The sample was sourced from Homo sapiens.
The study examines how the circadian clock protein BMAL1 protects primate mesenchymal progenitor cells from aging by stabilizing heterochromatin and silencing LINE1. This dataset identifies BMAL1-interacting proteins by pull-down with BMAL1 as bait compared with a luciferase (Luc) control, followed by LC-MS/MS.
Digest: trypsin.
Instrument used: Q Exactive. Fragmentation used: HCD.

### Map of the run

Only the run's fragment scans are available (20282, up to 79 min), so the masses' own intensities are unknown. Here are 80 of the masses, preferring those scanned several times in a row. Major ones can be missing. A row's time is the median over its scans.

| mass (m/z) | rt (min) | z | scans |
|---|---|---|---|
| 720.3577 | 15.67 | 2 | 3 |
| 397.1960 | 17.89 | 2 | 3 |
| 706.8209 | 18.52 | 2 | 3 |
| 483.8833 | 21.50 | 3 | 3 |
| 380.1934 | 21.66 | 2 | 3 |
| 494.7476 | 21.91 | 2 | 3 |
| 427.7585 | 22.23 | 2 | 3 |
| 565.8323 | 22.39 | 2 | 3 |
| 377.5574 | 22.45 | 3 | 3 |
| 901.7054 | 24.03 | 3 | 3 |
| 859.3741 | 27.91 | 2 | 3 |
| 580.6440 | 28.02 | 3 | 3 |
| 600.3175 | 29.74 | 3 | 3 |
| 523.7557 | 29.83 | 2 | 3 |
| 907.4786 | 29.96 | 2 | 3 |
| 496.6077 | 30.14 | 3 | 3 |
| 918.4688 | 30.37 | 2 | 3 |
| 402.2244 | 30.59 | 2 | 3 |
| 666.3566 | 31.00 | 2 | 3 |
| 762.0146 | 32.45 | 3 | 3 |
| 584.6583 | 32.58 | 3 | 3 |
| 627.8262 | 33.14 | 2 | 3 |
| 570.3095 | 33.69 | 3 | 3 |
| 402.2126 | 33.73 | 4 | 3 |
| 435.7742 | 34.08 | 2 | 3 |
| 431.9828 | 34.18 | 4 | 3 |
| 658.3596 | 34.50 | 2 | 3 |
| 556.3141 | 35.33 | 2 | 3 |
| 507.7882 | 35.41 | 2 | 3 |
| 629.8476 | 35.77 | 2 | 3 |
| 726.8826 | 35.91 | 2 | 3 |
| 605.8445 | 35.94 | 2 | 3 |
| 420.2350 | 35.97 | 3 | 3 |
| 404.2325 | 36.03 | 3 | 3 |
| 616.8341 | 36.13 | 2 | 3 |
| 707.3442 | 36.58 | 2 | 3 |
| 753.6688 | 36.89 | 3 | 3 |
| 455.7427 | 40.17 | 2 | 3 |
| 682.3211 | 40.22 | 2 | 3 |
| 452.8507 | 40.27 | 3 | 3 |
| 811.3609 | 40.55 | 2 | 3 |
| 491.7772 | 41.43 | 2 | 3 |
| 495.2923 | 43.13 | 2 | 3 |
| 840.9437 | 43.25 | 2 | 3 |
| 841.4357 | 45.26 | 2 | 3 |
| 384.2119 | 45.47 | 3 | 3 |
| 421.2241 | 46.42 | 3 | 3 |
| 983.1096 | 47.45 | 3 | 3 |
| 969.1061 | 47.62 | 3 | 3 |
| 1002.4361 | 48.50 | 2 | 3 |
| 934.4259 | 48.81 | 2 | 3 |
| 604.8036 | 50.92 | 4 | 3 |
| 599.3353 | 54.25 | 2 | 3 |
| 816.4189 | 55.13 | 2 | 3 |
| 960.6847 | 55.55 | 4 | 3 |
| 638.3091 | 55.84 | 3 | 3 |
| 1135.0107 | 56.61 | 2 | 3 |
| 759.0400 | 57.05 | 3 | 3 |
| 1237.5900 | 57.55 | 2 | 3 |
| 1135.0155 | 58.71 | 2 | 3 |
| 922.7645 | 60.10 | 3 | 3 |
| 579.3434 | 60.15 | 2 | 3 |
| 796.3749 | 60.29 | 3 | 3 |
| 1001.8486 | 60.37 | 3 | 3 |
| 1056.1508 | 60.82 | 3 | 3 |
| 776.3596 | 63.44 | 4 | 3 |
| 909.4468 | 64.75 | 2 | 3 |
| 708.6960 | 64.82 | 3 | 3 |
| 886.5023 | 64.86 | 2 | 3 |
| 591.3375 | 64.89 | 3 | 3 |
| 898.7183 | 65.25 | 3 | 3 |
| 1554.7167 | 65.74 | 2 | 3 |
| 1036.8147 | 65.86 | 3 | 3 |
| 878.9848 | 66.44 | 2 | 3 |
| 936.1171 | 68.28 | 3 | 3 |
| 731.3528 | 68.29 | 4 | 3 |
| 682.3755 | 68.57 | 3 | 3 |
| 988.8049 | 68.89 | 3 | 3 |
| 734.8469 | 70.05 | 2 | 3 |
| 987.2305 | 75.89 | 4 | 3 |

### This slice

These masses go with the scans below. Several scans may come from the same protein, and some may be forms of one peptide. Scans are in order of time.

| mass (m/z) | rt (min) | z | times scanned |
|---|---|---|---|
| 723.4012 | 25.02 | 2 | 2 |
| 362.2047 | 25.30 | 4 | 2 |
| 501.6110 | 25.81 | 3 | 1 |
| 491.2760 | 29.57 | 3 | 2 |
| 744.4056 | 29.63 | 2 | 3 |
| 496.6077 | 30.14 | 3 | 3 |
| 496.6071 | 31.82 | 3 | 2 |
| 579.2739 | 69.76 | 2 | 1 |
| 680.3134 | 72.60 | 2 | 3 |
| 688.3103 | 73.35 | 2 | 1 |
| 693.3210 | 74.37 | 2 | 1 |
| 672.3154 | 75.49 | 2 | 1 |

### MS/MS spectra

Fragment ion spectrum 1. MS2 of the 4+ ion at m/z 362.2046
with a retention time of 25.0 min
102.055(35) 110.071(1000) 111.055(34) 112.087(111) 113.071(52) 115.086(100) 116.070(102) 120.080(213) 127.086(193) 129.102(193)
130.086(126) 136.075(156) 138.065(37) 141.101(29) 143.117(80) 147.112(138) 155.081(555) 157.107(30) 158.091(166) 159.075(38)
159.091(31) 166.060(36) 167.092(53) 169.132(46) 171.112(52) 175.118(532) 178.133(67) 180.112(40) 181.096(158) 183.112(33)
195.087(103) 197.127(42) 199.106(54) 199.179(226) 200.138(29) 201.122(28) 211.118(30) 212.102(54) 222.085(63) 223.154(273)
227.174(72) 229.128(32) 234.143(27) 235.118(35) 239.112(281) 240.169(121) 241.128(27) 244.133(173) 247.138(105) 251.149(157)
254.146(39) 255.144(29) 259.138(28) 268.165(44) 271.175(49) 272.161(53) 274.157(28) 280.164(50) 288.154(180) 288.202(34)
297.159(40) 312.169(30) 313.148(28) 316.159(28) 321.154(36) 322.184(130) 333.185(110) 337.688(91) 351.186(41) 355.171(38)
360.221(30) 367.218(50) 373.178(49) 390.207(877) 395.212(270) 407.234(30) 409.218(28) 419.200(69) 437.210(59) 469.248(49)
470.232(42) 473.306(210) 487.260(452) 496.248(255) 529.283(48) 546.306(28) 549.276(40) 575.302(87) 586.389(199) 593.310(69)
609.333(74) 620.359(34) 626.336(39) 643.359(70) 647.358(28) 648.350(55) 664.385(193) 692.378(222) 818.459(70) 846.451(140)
Interpretation: RTHPTVPGIPGGTR
Confidence in the match: 99%
Peak identities: 110.071 is immonium H; 390.207 is y4; 155.081 is int PG; 175.118 is y1; 487.260 is y5; 239.112 is int TH; 395.212 is b3; 692.378 is b6; 664.385 is a6; 127.086 is int PG-CO; 288.154 is b5-H2O^2; 244.133 is y5^2; 158.091 is y1-NH3; 181.096 is int PT-H2O; 846.451 is b8; 112.087 is immonium R-NH3; 333.185 is y3; 337.688 is b6-H2O^2; 575.302 is b5-H2O; 143.117 is int GI-CO; 818.459 is a8; 593.310 is b5; 437.210 is int THPT; 199.106 is int PT; 212.102 is int PGG; 171.112 is int GI; 367.218 is a3; 469.248 is y5-H2O; 373.178 is y4-NH3; 169.132 is int VP-CO; 268.165 is int PGI; 470.232 is y5-NH3; 197.127 is int VP; 297.159 is b5^2; 254.146 is int VPG; 159.075 is int GT; 235.118 is int HP; 183.112 is int TV-H2O; 157.107 is y1-H2O; 211.118 is int TH-CO; 201.122 is int TV; 316.159 is y3-NH3; 259.138 is y2-NH3; 313.148 is int PGGT; 241.128 is b2-NH3

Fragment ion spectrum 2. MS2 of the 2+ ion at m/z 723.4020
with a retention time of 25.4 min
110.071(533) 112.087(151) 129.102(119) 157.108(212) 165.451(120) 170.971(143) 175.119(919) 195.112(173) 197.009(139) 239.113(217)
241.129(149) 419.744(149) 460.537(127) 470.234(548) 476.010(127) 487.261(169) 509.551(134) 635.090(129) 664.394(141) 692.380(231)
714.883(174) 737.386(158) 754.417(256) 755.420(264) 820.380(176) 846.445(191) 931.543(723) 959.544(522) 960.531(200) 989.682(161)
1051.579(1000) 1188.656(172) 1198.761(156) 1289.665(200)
The same neutral mass as scan 1, at another charge and at about the same time. Recurring here: scan 1's b6, b8, y1 and y5.
Interpretation: RTHPTVPGIPGGTR
Confidence in the match: 90%
Peak identities: 1051.579 is y11; 175.119 is y1; 931.543 is a9; 470.234 is y5-NH3; 110.071 is immonium H; 959.544 is b9; 754.417 is y8; 692.380 is b6; 239.113 is int TH; 157.108 is y1-H2O; 846.445 is b8; 714.883 is prec-NH3^2; 1188.656 is y12; 487.261 is y5; 737.386 is y8-NH3; 112.087 is immonium R-NH3; 241.129 is b2-NH3

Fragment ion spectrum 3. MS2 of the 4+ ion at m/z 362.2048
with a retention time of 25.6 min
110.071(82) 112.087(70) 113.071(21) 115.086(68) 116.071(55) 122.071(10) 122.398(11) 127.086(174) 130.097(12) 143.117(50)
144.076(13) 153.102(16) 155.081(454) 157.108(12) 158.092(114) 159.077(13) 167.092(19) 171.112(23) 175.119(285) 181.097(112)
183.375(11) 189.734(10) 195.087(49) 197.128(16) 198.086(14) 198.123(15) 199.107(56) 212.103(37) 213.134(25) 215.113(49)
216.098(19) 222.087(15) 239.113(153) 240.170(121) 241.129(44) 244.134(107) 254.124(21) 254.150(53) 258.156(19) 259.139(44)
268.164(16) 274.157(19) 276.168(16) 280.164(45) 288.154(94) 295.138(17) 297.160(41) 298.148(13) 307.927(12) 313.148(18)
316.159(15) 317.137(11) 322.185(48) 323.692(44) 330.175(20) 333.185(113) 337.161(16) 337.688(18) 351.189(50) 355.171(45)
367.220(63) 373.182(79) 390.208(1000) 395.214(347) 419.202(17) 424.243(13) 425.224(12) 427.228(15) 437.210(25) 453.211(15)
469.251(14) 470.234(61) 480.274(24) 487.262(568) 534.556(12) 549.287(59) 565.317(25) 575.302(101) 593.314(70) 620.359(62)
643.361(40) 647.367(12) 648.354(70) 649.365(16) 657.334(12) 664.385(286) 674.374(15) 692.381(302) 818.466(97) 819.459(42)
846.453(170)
Same neutral mass as scan 2, in a different charge state and at about the same time. Shared peaks include scan 2's b6, b8, y1 and y5.
Interpretation: RTHPTVPGIPGGTR
Confidence in the match: 99%
Peak identities: 390.208 is y4; 487.262 is y5; 155.081 is int PG; 395.214 is b3; 692.381 is b6; 664.385 is a6; 175.119 is y1; 127.086 is int PG-CO; 846.453 is b8; 239.113 is int TH; 158.092 is y1-NH3; 333.185 is y3; 181.097 is int PT-H2O; 244.134 is y5^2; 575.302 is b5-H2O; 818.466 is a8; 288.154 is b5-H2O^2; 110.071 is immonium H; 373.182 is y4-NH3; 112.087 is immonium R-NH3; 593.314 is b5; 367.220 is a3; 470.234 is y5-NH3; 199.107 is int PT; 254.150 is int VPG; 143.117 is int GI-CO; 259.139 is y2-NH3; 241.129 is b2-NH3; 297.160 is b5^2; 212.103 is int PGG; 565.317 is a5; 437.210 is int THPT; 480.274 is b9^2; 171.112 is int GI; 258.156 is b2; 216.098 is int GGT; 313.148 is int PGGT; 337.688 is b6-H2O^2; 276.168 is y2; 197.128 is int VP; 268.164 is int PGI; 316.159 is y3-NH3; 674.374 is b6-H2O; 469.251 is y5-H2O; 198.086 is int GGT-H2O; 159.077 is int GT; 157.108 is y1-H2O

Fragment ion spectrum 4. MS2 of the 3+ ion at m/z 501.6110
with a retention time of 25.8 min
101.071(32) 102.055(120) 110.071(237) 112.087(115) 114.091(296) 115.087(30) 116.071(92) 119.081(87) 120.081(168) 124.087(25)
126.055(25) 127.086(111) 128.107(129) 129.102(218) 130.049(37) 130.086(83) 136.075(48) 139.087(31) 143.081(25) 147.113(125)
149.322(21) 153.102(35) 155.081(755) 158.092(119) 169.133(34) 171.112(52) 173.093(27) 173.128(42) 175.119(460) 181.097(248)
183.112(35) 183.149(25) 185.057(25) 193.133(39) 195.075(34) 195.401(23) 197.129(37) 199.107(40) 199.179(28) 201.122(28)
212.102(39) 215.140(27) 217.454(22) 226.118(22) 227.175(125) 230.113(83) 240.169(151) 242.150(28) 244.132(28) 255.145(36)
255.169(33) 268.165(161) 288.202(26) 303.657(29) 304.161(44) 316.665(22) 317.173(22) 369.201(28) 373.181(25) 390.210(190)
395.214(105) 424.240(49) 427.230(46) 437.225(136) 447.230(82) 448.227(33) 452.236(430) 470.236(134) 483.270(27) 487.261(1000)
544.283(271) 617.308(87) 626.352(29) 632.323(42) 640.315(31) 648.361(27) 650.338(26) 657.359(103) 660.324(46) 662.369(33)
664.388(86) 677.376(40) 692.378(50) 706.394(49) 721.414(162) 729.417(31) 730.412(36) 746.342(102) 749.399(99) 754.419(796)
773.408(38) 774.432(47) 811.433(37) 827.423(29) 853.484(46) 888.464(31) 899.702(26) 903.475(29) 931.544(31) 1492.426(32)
Against scan 3, this peptide measures about 57.02 Da heavier. The peaks in common include that scan's y1, y4, y5 and y5^2. Moved by the same mass: scan 3's b3 to 452.236, b5 to 650.338, b6 to 749.399, b8 to 903.475.
Interpretation: RTH(+57.02)PTVPGIPGGTR
Confidence in the match: 60%
Peak identities: 487.261 is y5; 754.419 is y8; 175.119 is y1; 452.236 is b3; 110.071 is immonium H; 390.210 is y4; 721.414 is a6; 268.165 is int PGI; 470.236 is y5-NH3; 158.092 is y1-NH3; 112.087 is immonium R-NH3; 657.359 is y7; 749.399 is b6; 424.240 is a3; 853.484 is y9; 632.323 is b5-H2O; 212.102 is int PGG; 903.475 is b8; 244.132 is y5^2; 369.201 is y8-NH3^2; 650.338 is b5; 373.181 is y4-NH3; 316.665 is b5-H2O^2

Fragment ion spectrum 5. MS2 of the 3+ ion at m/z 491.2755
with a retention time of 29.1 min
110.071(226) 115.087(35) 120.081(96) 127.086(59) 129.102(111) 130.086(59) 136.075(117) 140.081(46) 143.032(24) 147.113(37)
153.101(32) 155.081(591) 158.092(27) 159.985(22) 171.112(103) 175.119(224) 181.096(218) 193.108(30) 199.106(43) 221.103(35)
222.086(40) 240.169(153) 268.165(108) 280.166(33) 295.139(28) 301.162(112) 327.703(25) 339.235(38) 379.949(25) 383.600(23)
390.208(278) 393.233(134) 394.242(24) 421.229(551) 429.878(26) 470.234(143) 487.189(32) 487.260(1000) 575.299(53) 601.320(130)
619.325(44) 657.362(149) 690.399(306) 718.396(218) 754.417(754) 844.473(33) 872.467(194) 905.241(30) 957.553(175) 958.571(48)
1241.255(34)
Compared with scan 3, this peptide measures about 26.01 Da heavier. Recurring here: scan 3's y1, y4 and y5. Moved by the same mass: scan 3's b3 to 421.229, b5 to 619.325, b6 to 718.396, b8 to 872.467.
Interpretation: (+26.02)-RTHPTVPGIPGGTR
Confidence in the match: 85%
Peak identities: 487.260 is y5; 754.417 is y8; 155.081 is int PG; 421.229 is b3; 690.399 is a6; 390.208 is y4; 110.071 is immonium H; 175.119 is y1; 181.096 is int PT-H2O; 718.396 is b6; 872.467 is b8; 657.362 is y7; 470.234 is y5-NH3; 393.233 is a3; 601.320 is b5-H2O; 301.162 is b5-H2O^2; 268.165 is int PGI; 171.112 is int GI; 127.086 is int PG-CO; 619.325 is b5; 199.106 is int PT; 844.473 is a8; 158.092 is y1-NH3

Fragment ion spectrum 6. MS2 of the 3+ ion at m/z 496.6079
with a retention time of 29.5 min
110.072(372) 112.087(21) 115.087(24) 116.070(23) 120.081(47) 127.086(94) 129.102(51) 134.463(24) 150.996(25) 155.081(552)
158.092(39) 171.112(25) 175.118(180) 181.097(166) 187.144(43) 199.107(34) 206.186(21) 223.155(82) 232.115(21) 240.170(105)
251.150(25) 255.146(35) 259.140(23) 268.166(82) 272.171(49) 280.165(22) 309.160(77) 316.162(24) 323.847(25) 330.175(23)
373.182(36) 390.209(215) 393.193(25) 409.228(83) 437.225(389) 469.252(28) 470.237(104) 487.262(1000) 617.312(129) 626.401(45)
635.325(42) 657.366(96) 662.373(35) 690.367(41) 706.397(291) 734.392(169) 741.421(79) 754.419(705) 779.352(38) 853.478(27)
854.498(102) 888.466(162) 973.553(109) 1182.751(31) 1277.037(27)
Compared with scan 3, the neutral mass is about 42.01 Da heavier. The peaks in common include scan 3's y1, y4 and y5. Shifted by that mass: scan 3's b3 to 437.225, b5 to 635.325, b6 to 734.392, b8 to 888.466.
Interpretation: (+42.01)-RTHPTVPGIPGGTR
Confidence in the match: 85%
Peak identities: 487.262 is y5; 754.419 is y8; 155.081 is int PG; 437.225 is b3; 110.072 is immonium H; 706.397 is a6; 390.209 is y4; 175.118 is y1; 734.392 is b6; 181.097 is int PT-H2O; 888.466 is b8; 617.312 is b5-H2O; 470.237 is y5-NH3; 657.366 is y7; 127.086 is int PG-CO; 409.228 is a3; 268.166 is int PGI; 309.160 is b5-H2O^2; 272.171 is a2; 635.325 is b5; 158.092 is y1-NH3; 373.182 is y4-NH3; 199.107 is int PT; 469.252 is y5-H2O; 171.112 is int GI; 316.162 is y3-NH3; 259.140 is y2-NH3; 112.087 is immonium R-NH3

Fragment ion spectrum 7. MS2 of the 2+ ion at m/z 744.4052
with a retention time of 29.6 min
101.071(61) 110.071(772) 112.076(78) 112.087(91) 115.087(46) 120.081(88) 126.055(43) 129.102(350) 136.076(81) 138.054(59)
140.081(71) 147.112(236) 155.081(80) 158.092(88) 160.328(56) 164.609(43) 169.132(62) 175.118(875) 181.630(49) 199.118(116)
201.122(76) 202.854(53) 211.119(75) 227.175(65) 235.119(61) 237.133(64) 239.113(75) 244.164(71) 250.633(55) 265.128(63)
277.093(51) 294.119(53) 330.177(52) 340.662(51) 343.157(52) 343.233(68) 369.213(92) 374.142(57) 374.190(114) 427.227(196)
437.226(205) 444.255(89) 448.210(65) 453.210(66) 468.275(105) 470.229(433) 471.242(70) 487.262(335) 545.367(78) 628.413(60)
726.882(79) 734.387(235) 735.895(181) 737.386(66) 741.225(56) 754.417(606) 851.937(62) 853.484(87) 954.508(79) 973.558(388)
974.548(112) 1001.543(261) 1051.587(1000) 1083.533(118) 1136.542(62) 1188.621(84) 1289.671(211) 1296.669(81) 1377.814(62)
Interpretation: (+42.01)-RTHPTVPGIPGGTR
Confidence in the match: 40%
Peak identities: 1051.587 is y11; 175.118 is y1; 110.071 is immonium H; 754.417 is y8; 470.229 is y5-NH3; 973.558 is a9; 487.262 is y5; 1001.543 is b9; 734.387 is b6; 1289.671 is y13; 437.226 is b3; 735.895 is prec-NH3^2; 199.118 is b1; 112.087 is immonium R-NH3; 158.092 is y1-NH3; 853.484 is y9; 1296.669 is b13-NH3; 155.081 is int PG; 201.122 is int TV; 211.119 is int TH-CO; 239.113 is int TH; 737.386 is y8-NH3; 235.119 is int HP

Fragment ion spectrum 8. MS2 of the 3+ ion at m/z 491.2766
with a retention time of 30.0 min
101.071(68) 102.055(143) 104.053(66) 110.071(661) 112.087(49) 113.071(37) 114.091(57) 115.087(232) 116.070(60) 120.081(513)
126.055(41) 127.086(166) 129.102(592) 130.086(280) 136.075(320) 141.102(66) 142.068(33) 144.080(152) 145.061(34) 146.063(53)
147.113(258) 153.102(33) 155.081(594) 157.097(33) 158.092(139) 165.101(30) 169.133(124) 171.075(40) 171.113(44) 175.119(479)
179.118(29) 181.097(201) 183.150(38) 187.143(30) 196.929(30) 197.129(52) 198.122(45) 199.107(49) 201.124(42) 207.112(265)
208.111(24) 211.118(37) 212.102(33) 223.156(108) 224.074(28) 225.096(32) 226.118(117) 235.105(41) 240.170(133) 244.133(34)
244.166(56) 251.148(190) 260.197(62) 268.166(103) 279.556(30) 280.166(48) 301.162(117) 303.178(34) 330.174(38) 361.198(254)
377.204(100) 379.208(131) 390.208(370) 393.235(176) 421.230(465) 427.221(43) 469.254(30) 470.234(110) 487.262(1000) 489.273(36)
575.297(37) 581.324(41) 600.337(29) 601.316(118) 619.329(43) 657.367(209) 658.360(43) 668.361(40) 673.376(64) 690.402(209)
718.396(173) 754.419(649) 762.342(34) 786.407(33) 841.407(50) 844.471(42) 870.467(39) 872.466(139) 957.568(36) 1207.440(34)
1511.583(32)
Interpretation: (+26.02)-RTHPTVPGIPGGTR
Confidence in the match: 40%
Peak identities: 487.262 is y5; 110.071 is immonium H; 754.419 is y8; 155.081 is int PG; 175.119 is y1; 421.230 is b3; 390.208 is y4; 690.402 is a6; 657.367 is y7; 181.097 is int PT-H2O; 393.235 is a3; 718.396 is b6; 127.086 is int PG-CO; 872.466 is b8; 158.092 is y1-NH3; 169.133 is int VP-CO; 601.316 is b5-H2O; 301.162 is b5-H2O^2; 470.234 is y5-NH3; 268.166 is int PGI; 197.129 is int VP; 112.087 is immonium R-NH3; 199.107 is int PT; 171.113 is int GI; 619.329 is b5; 844.471 is a8; 201.124 is int TV; 211.118 is b3^2; 244.133 is y5^2; 212.102 is int PGG; 469.254 is y5-H2O; 600.337 is y6

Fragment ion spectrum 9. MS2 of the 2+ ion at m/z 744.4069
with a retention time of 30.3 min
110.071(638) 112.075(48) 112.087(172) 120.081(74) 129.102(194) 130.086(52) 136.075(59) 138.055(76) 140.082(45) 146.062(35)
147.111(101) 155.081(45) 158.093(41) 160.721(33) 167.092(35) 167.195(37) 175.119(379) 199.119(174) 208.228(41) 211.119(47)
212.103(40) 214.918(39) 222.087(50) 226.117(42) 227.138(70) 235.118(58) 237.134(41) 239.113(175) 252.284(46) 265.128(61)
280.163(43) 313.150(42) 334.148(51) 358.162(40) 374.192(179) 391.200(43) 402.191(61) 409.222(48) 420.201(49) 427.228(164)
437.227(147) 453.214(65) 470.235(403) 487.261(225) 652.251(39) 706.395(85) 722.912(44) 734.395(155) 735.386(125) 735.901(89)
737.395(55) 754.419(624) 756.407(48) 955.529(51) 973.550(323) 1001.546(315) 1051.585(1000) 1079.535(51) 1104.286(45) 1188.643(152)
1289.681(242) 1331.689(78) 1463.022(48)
Interpretation: (+42.01)-RTHPTVPGIPGGTR
Confidence in the match: 40%
Peak identities: 1051.585 is y11; 110.071 is immonium H; 754.419 is y8; 470.235 is y5-NH3; 175.119 is y1; 973.550 is a9; 1001.546 is b9; 1289.681 is y13; 487.261 is y5; 239.113 is int TH; 199.119 is b1; 112.087 is immonium R-NH3; 734.395 is b6; 1188.643 is y12; 437.227 is b3; 735.901 is prec-NH3^2; 706.395 is a6; 235.118 is int HP; 737.395 is y8-NH3; 420.201 is b3-NH3; 211.119 is int TH-CO; 155.081 is int PG; 313.150 is int PGGT; 158.093 is y1-NH3; 212.103 is int PGG

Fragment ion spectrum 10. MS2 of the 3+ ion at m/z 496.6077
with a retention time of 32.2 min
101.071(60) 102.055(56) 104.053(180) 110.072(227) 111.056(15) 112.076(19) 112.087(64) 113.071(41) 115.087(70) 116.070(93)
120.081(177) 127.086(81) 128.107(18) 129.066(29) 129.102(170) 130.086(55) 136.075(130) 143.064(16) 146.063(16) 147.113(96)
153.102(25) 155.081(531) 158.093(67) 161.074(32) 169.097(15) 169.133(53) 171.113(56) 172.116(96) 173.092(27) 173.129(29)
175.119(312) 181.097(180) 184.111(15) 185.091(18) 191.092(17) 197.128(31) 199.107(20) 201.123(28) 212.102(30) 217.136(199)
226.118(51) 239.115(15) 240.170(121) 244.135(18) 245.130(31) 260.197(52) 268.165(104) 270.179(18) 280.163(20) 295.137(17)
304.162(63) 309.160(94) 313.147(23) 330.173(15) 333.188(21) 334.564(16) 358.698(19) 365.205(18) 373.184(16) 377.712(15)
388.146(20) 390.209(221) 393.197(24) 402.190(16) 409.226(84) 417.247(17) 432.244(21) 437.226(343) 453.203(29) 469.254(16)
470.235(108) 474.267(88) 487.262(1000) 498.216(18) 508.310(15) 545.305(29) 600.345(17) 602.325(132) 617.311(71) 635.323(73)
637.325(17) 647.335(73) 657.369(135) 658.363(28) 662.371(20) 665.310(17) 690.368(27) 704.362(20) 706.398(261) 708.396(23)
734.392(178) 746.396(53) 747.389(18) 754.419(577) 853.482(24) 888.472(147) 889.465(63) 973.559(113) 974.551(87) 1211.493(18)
The same precursor as scan 6, but 3 min later. Shared peaks include that scan's b5, b6, b8, y1, y4, y5, y7 and y8.
Interpretation: (+42.01)-RTHPTVPGIPGGTR
Confidence in the match: 75%
Peak identities: 487.262 is y5; 754.419 is y8; 155.081 is int PG; 437.226 is b3; 175.119 is y1; 706.398 is a6; 110.072 is immonium H; 390.209 is y4; 181.097 is int PT-H2O; 734.392 is b6; 888.472 is b8; 657.369 is y7; 470.235 is y5-NH3; 268.165 is int PGI; 309.160 is b5-H2O^2; 409.226 is a3; 127.086 is int PG-CO; 635.323 is b5; 617.311 is b5-H2O; 158.093 is y1-NH3; 112.087 is immonium R-NH3; 171.113 is int GI; 169.133 is int VP-CO; 197.128 is int VP; 212.102 is int PGG; 173.129 is int TV-CO; 201.123 is int TV; 853.482 is y9; 313.147 is int PGGT; 333.188 is y3; 199.107 is int PT; 358.698 is b6-H2O^2; 244.135 is y5^2; 600.345 is y6; 373.184 is y4-NH3; 469.254 is y5-H2O; 377.712 is y8^2; 239.115 is int TH

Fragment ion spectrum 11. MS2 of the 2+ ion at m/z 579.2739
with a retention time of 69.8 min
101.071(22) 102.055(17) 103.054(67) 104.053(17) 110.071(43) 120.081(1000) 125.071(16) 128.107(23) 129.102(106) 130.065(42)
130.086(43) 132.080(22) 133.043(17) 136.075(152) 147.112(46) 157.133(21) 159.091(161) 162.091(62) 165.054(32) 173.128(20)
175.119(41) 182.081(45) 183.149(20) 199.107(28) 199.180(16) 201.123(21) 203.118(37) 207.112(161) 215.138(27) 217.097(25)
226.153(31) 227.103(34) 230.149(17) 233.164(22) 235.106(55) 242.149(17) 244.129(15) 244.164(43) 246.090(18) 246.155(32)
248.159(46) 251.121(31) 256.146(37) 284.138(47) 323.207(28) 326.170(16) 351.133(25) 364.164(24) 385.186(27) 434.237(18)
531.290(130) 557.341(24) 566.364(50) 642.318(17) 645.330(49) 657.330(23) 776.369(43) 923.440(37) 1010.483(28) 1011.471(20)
Interpretation: FSFMNPWTK
Confidence in the match: 99%
Peak identities: 120.081 is immonium F; 159.091 is immonium W; 207.112 is a2; 531.290 is y4; 129.102 is y1-H2O; 235.106 is b2; 645.330 is y5; 284.138 is int PW; 147.112 is y1; 248.159 is y2; 130.086 is y1-NH3; 776.369 is y6; 923.440 is y7; 385.186 is int PWT; 217.097 is b2-H2O; 364.164 is b3-H2O; 246.090 is int MN; 434.237 is y3; 104.053 is immonium M; 230.149 is y2-H2O

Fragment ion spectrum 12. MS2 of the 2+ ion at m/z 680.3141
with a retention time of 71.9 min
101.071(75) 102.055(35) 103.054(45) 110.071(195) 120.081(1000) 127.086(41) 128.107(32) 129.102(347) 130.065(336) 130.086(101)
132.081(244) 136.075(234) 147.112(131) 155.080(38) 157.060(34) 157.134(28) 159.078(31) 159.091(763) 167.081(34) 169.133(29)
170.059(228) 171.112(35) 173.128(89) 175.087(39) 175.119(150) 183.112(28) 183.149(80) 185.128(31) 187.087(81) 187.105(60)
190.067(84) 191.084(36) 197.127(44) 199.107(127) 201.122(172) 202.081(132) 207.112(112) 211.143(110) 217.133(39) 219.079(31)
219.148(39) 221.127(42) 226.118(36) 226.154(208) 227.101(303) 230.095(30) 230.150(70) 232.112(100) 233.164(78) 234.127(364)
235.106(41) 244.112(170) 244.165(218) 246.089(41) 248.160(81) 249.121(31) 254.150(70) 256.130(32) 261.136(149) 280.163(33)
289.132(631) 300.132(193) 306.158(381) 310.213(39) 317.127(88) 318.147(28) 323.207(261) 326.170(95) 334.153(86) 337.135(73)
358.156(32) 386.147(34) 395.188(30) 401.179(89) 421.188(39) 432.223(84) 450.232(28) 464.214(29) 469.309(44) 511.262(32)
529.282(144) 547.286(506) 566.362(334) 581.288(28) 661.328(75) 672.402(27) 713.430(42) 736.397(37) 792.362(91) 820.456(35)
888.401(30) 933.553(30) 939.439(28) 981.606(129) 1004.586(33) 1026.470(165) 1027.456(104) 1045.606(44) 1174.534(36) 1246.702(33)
Interpretation: WFSFMNPW(+15.99)TK
Confidence in the match: 99%
Peak identities: 120.081 is immonium F; 159.091 is immonium W; 547.286 is y4; 306.158 is a2; 129.102 is y1-H2O; 1026.470 is y8; 529.282 is y4-H2O; 147.112 is y1; 130.086 is y1-NH3; 792.362 is y6; 401.179 is int PW(+15.99)T; 334.153 is b2; 432.223 is y3-H2O; 248.160 is y2; 661.328 is y5; 230.150 is y2-H2O; 421.188 is b3; 939.439 is y7; 450.232 is y3

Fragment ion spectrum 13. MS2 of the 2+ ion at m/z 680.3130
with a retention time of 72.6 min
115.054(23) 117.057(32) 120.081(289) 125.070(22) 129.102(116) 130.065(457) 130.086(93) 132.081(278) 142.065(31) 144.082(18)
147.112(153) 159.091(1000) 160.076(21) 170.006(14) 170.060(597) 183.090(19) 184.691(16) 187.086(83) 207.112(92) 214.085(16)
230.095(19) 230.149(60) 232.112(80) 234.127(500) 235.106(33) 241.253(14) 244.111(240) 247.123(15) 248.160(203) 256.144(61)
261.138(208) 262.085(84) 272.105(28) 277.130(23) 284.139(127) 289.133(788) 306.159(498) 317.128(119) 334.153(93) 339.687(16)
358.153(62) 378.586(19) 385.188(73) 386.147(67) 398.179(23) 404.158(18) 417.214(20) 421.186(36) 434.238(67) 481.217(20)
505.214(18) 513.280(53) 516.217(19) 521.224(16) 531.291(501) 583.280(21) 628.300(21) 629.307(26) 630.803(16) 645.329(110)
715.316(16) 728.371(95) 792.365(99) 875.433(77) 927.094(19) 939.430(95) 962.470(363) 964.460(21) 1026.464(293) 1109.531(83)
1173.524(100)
The same precursor as scan 12. A modification may sit on another residue here, which would move the fragments between the two sites. Recurring here: scan 12's b2, b3, y1, y2, y6, y7 and y8.
Interpretation: WFSFM(+15.99)NPWTK
Confidence in the match: 99%
Peak identities: 159.091 is immonium W; 531.291 is y4; 306.159 is a2; 962.470 is y8-CH4SO; 1026.464 is y8; 120.081 is immonium F; 248.160 is y2; 147.112 is y1; 284.139 is int PW; 129.102 is y1-H2O; 645.329 is y5; 1173.524 is y9; 792.365 is y6; 939.430 is y7; 728.371 is y6-CH4SO; 334.153 is b2; 130.086 is y1-NH3; 207.112 is int FS-CO; 262.085 is int M(+15.99)N; 1109.531 is y9-CH4SO; 875.433 is y7-CH4SO; 385.188 is int PWT; 434.238 is y3; 256.144 is int PW-CO; 230.149 is y2-H2O; 513.280 is y4-H2O; 421.186 is b3; 235.106 is int FS; 398.179 is int NPW; 628.300 is y5-NH3; 417.214 is y3-NH3

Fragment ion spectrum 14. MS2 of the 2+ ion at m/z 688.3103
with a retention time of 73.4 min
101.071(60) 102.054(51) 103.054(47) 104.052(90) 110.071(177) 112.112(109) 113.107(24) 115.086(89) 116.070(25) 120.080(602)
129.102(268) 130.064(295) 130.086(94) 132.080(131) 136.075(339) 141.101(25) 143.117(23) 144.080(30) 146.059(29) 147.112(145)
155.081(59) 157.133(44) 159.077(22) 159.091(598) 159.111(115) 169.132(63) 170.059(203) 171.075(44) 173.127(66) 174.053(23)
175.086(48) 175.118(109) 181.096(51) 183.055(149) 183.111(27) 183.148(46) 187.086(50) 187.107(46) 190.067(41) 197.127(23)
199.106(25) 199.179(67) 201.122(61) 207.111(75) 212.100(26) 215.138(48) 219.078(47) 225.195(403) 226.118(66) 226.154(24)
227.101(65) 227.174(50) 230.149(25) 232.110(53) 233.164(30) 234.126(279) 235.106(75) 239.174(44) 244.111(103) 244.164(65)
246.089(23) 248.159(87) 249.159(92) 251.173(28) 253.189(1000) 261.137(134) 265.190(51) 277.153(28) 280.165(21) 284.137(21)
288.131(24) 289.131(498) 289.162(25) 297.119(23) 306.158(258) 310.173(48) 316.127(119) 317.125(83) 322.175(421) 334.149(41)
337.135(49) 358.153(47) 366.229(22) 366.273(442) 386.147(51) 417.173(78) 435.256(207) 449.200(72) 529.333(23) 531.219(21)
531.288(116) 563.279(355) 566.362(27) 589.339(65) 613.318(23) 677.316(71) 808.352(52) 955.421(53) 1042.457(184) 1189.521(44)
Compared with scan 12, the neutral mass is about 15.99 Da heavier. Shared peaks include that scan's b2, y1 and y2. Shifted by that mass: that scan's y4 to 563.279, y5 to 677.316, y6 to 808.352, y7 to 955.421, y8 to 1042.457.
Interpretation: WFSFMNPW(+31.99)TK
Confidence in the match: 75%
Peak identities: 120.080 is immonium F; 159.091 is immonium W; 563.279 is y4; 129.102 is y1-H2O; 306.158 is a2; 1042.457 is y8; 147.112 is y1; 130.086 is y1-NH3; 104.052 is immonium M; 248.159 is y2; 417.173 is int PW(+31.99)T; 449.200 is y3-NH3; 677.316 is y5; 955.421 is y7; 808.352 is y6; 1189.521 is y9; 334.149 is b2; 230.149 is y2-H2O

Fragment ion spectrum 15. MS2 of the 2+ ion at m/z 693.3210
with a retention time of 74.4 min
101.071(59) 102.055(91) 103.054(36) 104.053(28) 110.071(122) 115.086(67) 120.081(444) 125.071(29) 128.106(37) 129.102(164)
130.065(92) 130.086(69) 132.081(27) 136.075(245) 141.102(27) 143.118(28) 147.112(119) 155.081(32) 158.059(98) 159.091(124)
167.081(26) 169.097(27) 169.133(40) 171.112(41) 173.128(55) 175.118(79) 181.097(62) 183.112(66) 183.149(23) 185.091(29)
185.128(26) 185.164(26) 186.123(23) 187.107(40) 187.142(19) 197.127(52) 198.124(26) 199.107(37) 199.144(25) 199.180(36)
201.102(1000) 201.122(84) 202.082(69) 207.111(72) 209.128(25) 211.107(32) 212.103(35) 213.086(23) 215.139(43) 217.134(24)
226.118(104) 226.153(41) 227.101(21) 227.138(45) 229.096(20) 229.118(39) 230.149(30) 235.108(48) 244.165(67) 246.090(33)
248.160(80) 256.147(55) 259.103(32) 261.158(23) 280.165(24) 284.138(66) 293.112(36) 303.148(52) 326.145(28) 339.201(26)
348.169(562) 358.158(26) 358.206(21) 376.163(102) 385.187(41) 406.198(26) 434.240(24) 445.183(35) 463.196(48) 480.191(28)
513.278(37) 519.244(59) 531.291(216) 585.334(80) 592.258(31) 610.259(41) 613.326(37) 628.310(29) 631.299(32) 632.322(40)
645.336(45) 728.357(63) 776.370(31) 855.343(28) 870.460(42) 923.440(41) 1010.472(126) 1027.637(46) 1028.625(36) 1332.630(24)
Relative to scan 13, the neutral mass is about 26.02 Da heavier. The peaks in common include that scan's y1, y2, y3, y4 and y5.
Interpretation: (+42.01)-WFSFMNPWTK
Confidence in the match: 90%
Peak identities: 201.102 is a1; 348.169 is a2; 120.081 is immonium F; 531.291 is y4; 129.102 is y1-H2O; 1010.472 is y8; 159.091 is immonium W; 147.112 is y1; 376.163 is b2; 248.160 is y2; 207.111 is int FS-CO; 130.086 is y1-NH3; 284.138 is int PW; 463.196 is b3; 235.108 is int FS; 645.336 is y5; 385.187 is int PWT; 610.259 is b4; 923.440 is y7; 513.278 is y4-H2O; 212.103 is int NP; 445.183 is b3-H2O; 246.090 is int MN; 592.258 is b4-H2O; 776.370 is y6; 230.149 is y2-H2O; 628.310 is y5-NH3; 480.191 is int SFMN; 855.343 is b6; 104.053 is immonium M; 358.158 is b2-H2O; 434.240 is y3; 229.096 is b1

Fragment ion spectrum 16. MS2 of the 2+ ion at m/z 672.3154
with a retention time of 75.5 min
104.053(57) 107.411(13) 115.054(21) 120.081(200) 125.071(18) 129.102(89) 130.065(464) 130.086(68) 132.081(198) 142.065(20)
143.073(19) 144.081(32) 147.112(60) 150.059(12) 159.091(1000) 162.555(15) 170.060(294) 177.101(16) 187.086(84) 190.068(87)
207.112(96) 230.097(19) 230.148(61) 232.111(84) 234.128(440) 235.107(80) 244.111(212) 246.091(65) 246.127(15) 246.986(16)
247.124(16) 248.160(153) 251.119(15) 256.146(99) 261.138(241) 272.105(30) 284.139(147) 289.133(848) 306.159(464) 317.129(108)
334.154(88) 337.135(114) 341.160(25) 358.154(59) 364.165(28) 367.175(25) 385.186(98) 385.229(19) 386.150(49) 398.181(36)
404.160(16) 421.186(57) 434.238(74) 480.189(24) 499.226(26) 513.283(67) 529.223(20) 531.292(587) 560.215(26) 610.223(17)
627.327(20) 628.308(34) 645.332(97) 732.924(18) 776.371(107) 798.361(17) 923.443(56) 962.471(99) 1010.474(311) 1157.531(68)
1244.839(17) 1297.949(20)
Relative to scan 13, the neutral mass is about 16.00 Da lighter. The peaks in common include that scan's b2, b3, y1, y2, y3, y4 and y5. Shifted by that mass: that scan's y6 to 776.371, y7 to 923.443, y8 to 1010.474, y9 to 1157.531.
Interpretation: WFSFMNPWTK
Confidence in the match: 99%
Peak identities: 159.091 is immonium W; 531.292 is y4; 306.159 is a2; 1010.474 is y8; 120.081 is immonium F; 248.160 is y2; 284.139 is int PW; 776.371 is y6; 256.146 is int PW-CO; 385.186 is int PWT; 645.332 is y5; 207.112 is int FS-CO; 129.102 is y1-H2O; 334.154 is b2; 235.107 is int FS; 434.238 is y3; 130.086 is y1-NH3; 1157.531 is y9; 513.283 is y4-H2O; 246.091 is int MN; 230.148 is y2-H2O; 147.112 is y1; 421.186 is b3; 104.053 is immonium M; 923.443 is y7; 398.181 is int NPW; 628.308 is y5-NH3; 499.226 is int NPWT; 367.175 is int PWT-H2O; 480.189 is int SFMN; 529.223 is int MNPW; 627.327 is y5-H2O

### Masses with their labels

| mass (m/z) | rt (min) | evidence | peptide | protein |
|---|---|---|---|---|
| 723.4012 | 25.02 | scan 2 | RTHPTVPGIPGGTR | BMAL1 |
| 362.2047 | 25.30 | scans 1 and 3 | RTHPTVPGIPGGTR | BMAL1 |
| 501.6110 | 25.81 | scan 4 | RTH(+57.02)PTVPGIPGGTR (uncertain) | BMAL1, if the peptide is right |
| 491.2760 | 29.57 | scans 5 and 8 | (+26.02)-RTHPTVPGIPGGTR | BMAL1 |
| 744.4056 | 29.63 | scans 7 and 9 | (+42.01)-RTHPTVPGIPGGTR (only a guess) | BMAL1, if the peptide is right |
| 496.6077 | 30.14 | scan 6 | (+42.01)-RTHPTVPGIPGGTR | BMAL1 |
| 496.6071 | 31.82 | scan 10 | (+42.01)-RTHPTVPGIPGGTR (uncertain) | BMAL1, if the peptide is right |
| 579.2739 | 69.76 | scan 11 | FSFMNPWTK | BMAL1 |
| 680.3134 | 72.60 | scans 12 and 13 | WFSFM(+15.99)NPWTK | BMAL1 |
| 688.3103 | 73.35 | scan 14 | WFSFMNPW(+31.99)TK (uncertain) | BMAL1, if the peptide is right |
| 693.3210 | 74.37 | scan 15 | (+42.01)-WFSFMNPWTK | BMAL1 |
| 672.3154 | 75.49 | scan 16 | WFSFMNPWTK | BMAL1 |

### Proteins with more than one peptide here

- Scans 1, 2, 3, 5, 6, 11, 12, 13, 15 and 16: 3 peptides of Basic helix-loop-helix ARNT-like protein 1 (BMAL1, O00327). These scans cover residues 420-429 and 476-489 of its 626 residues. Scans 4, 7, 8, 9, 10 and 14 may belong here too.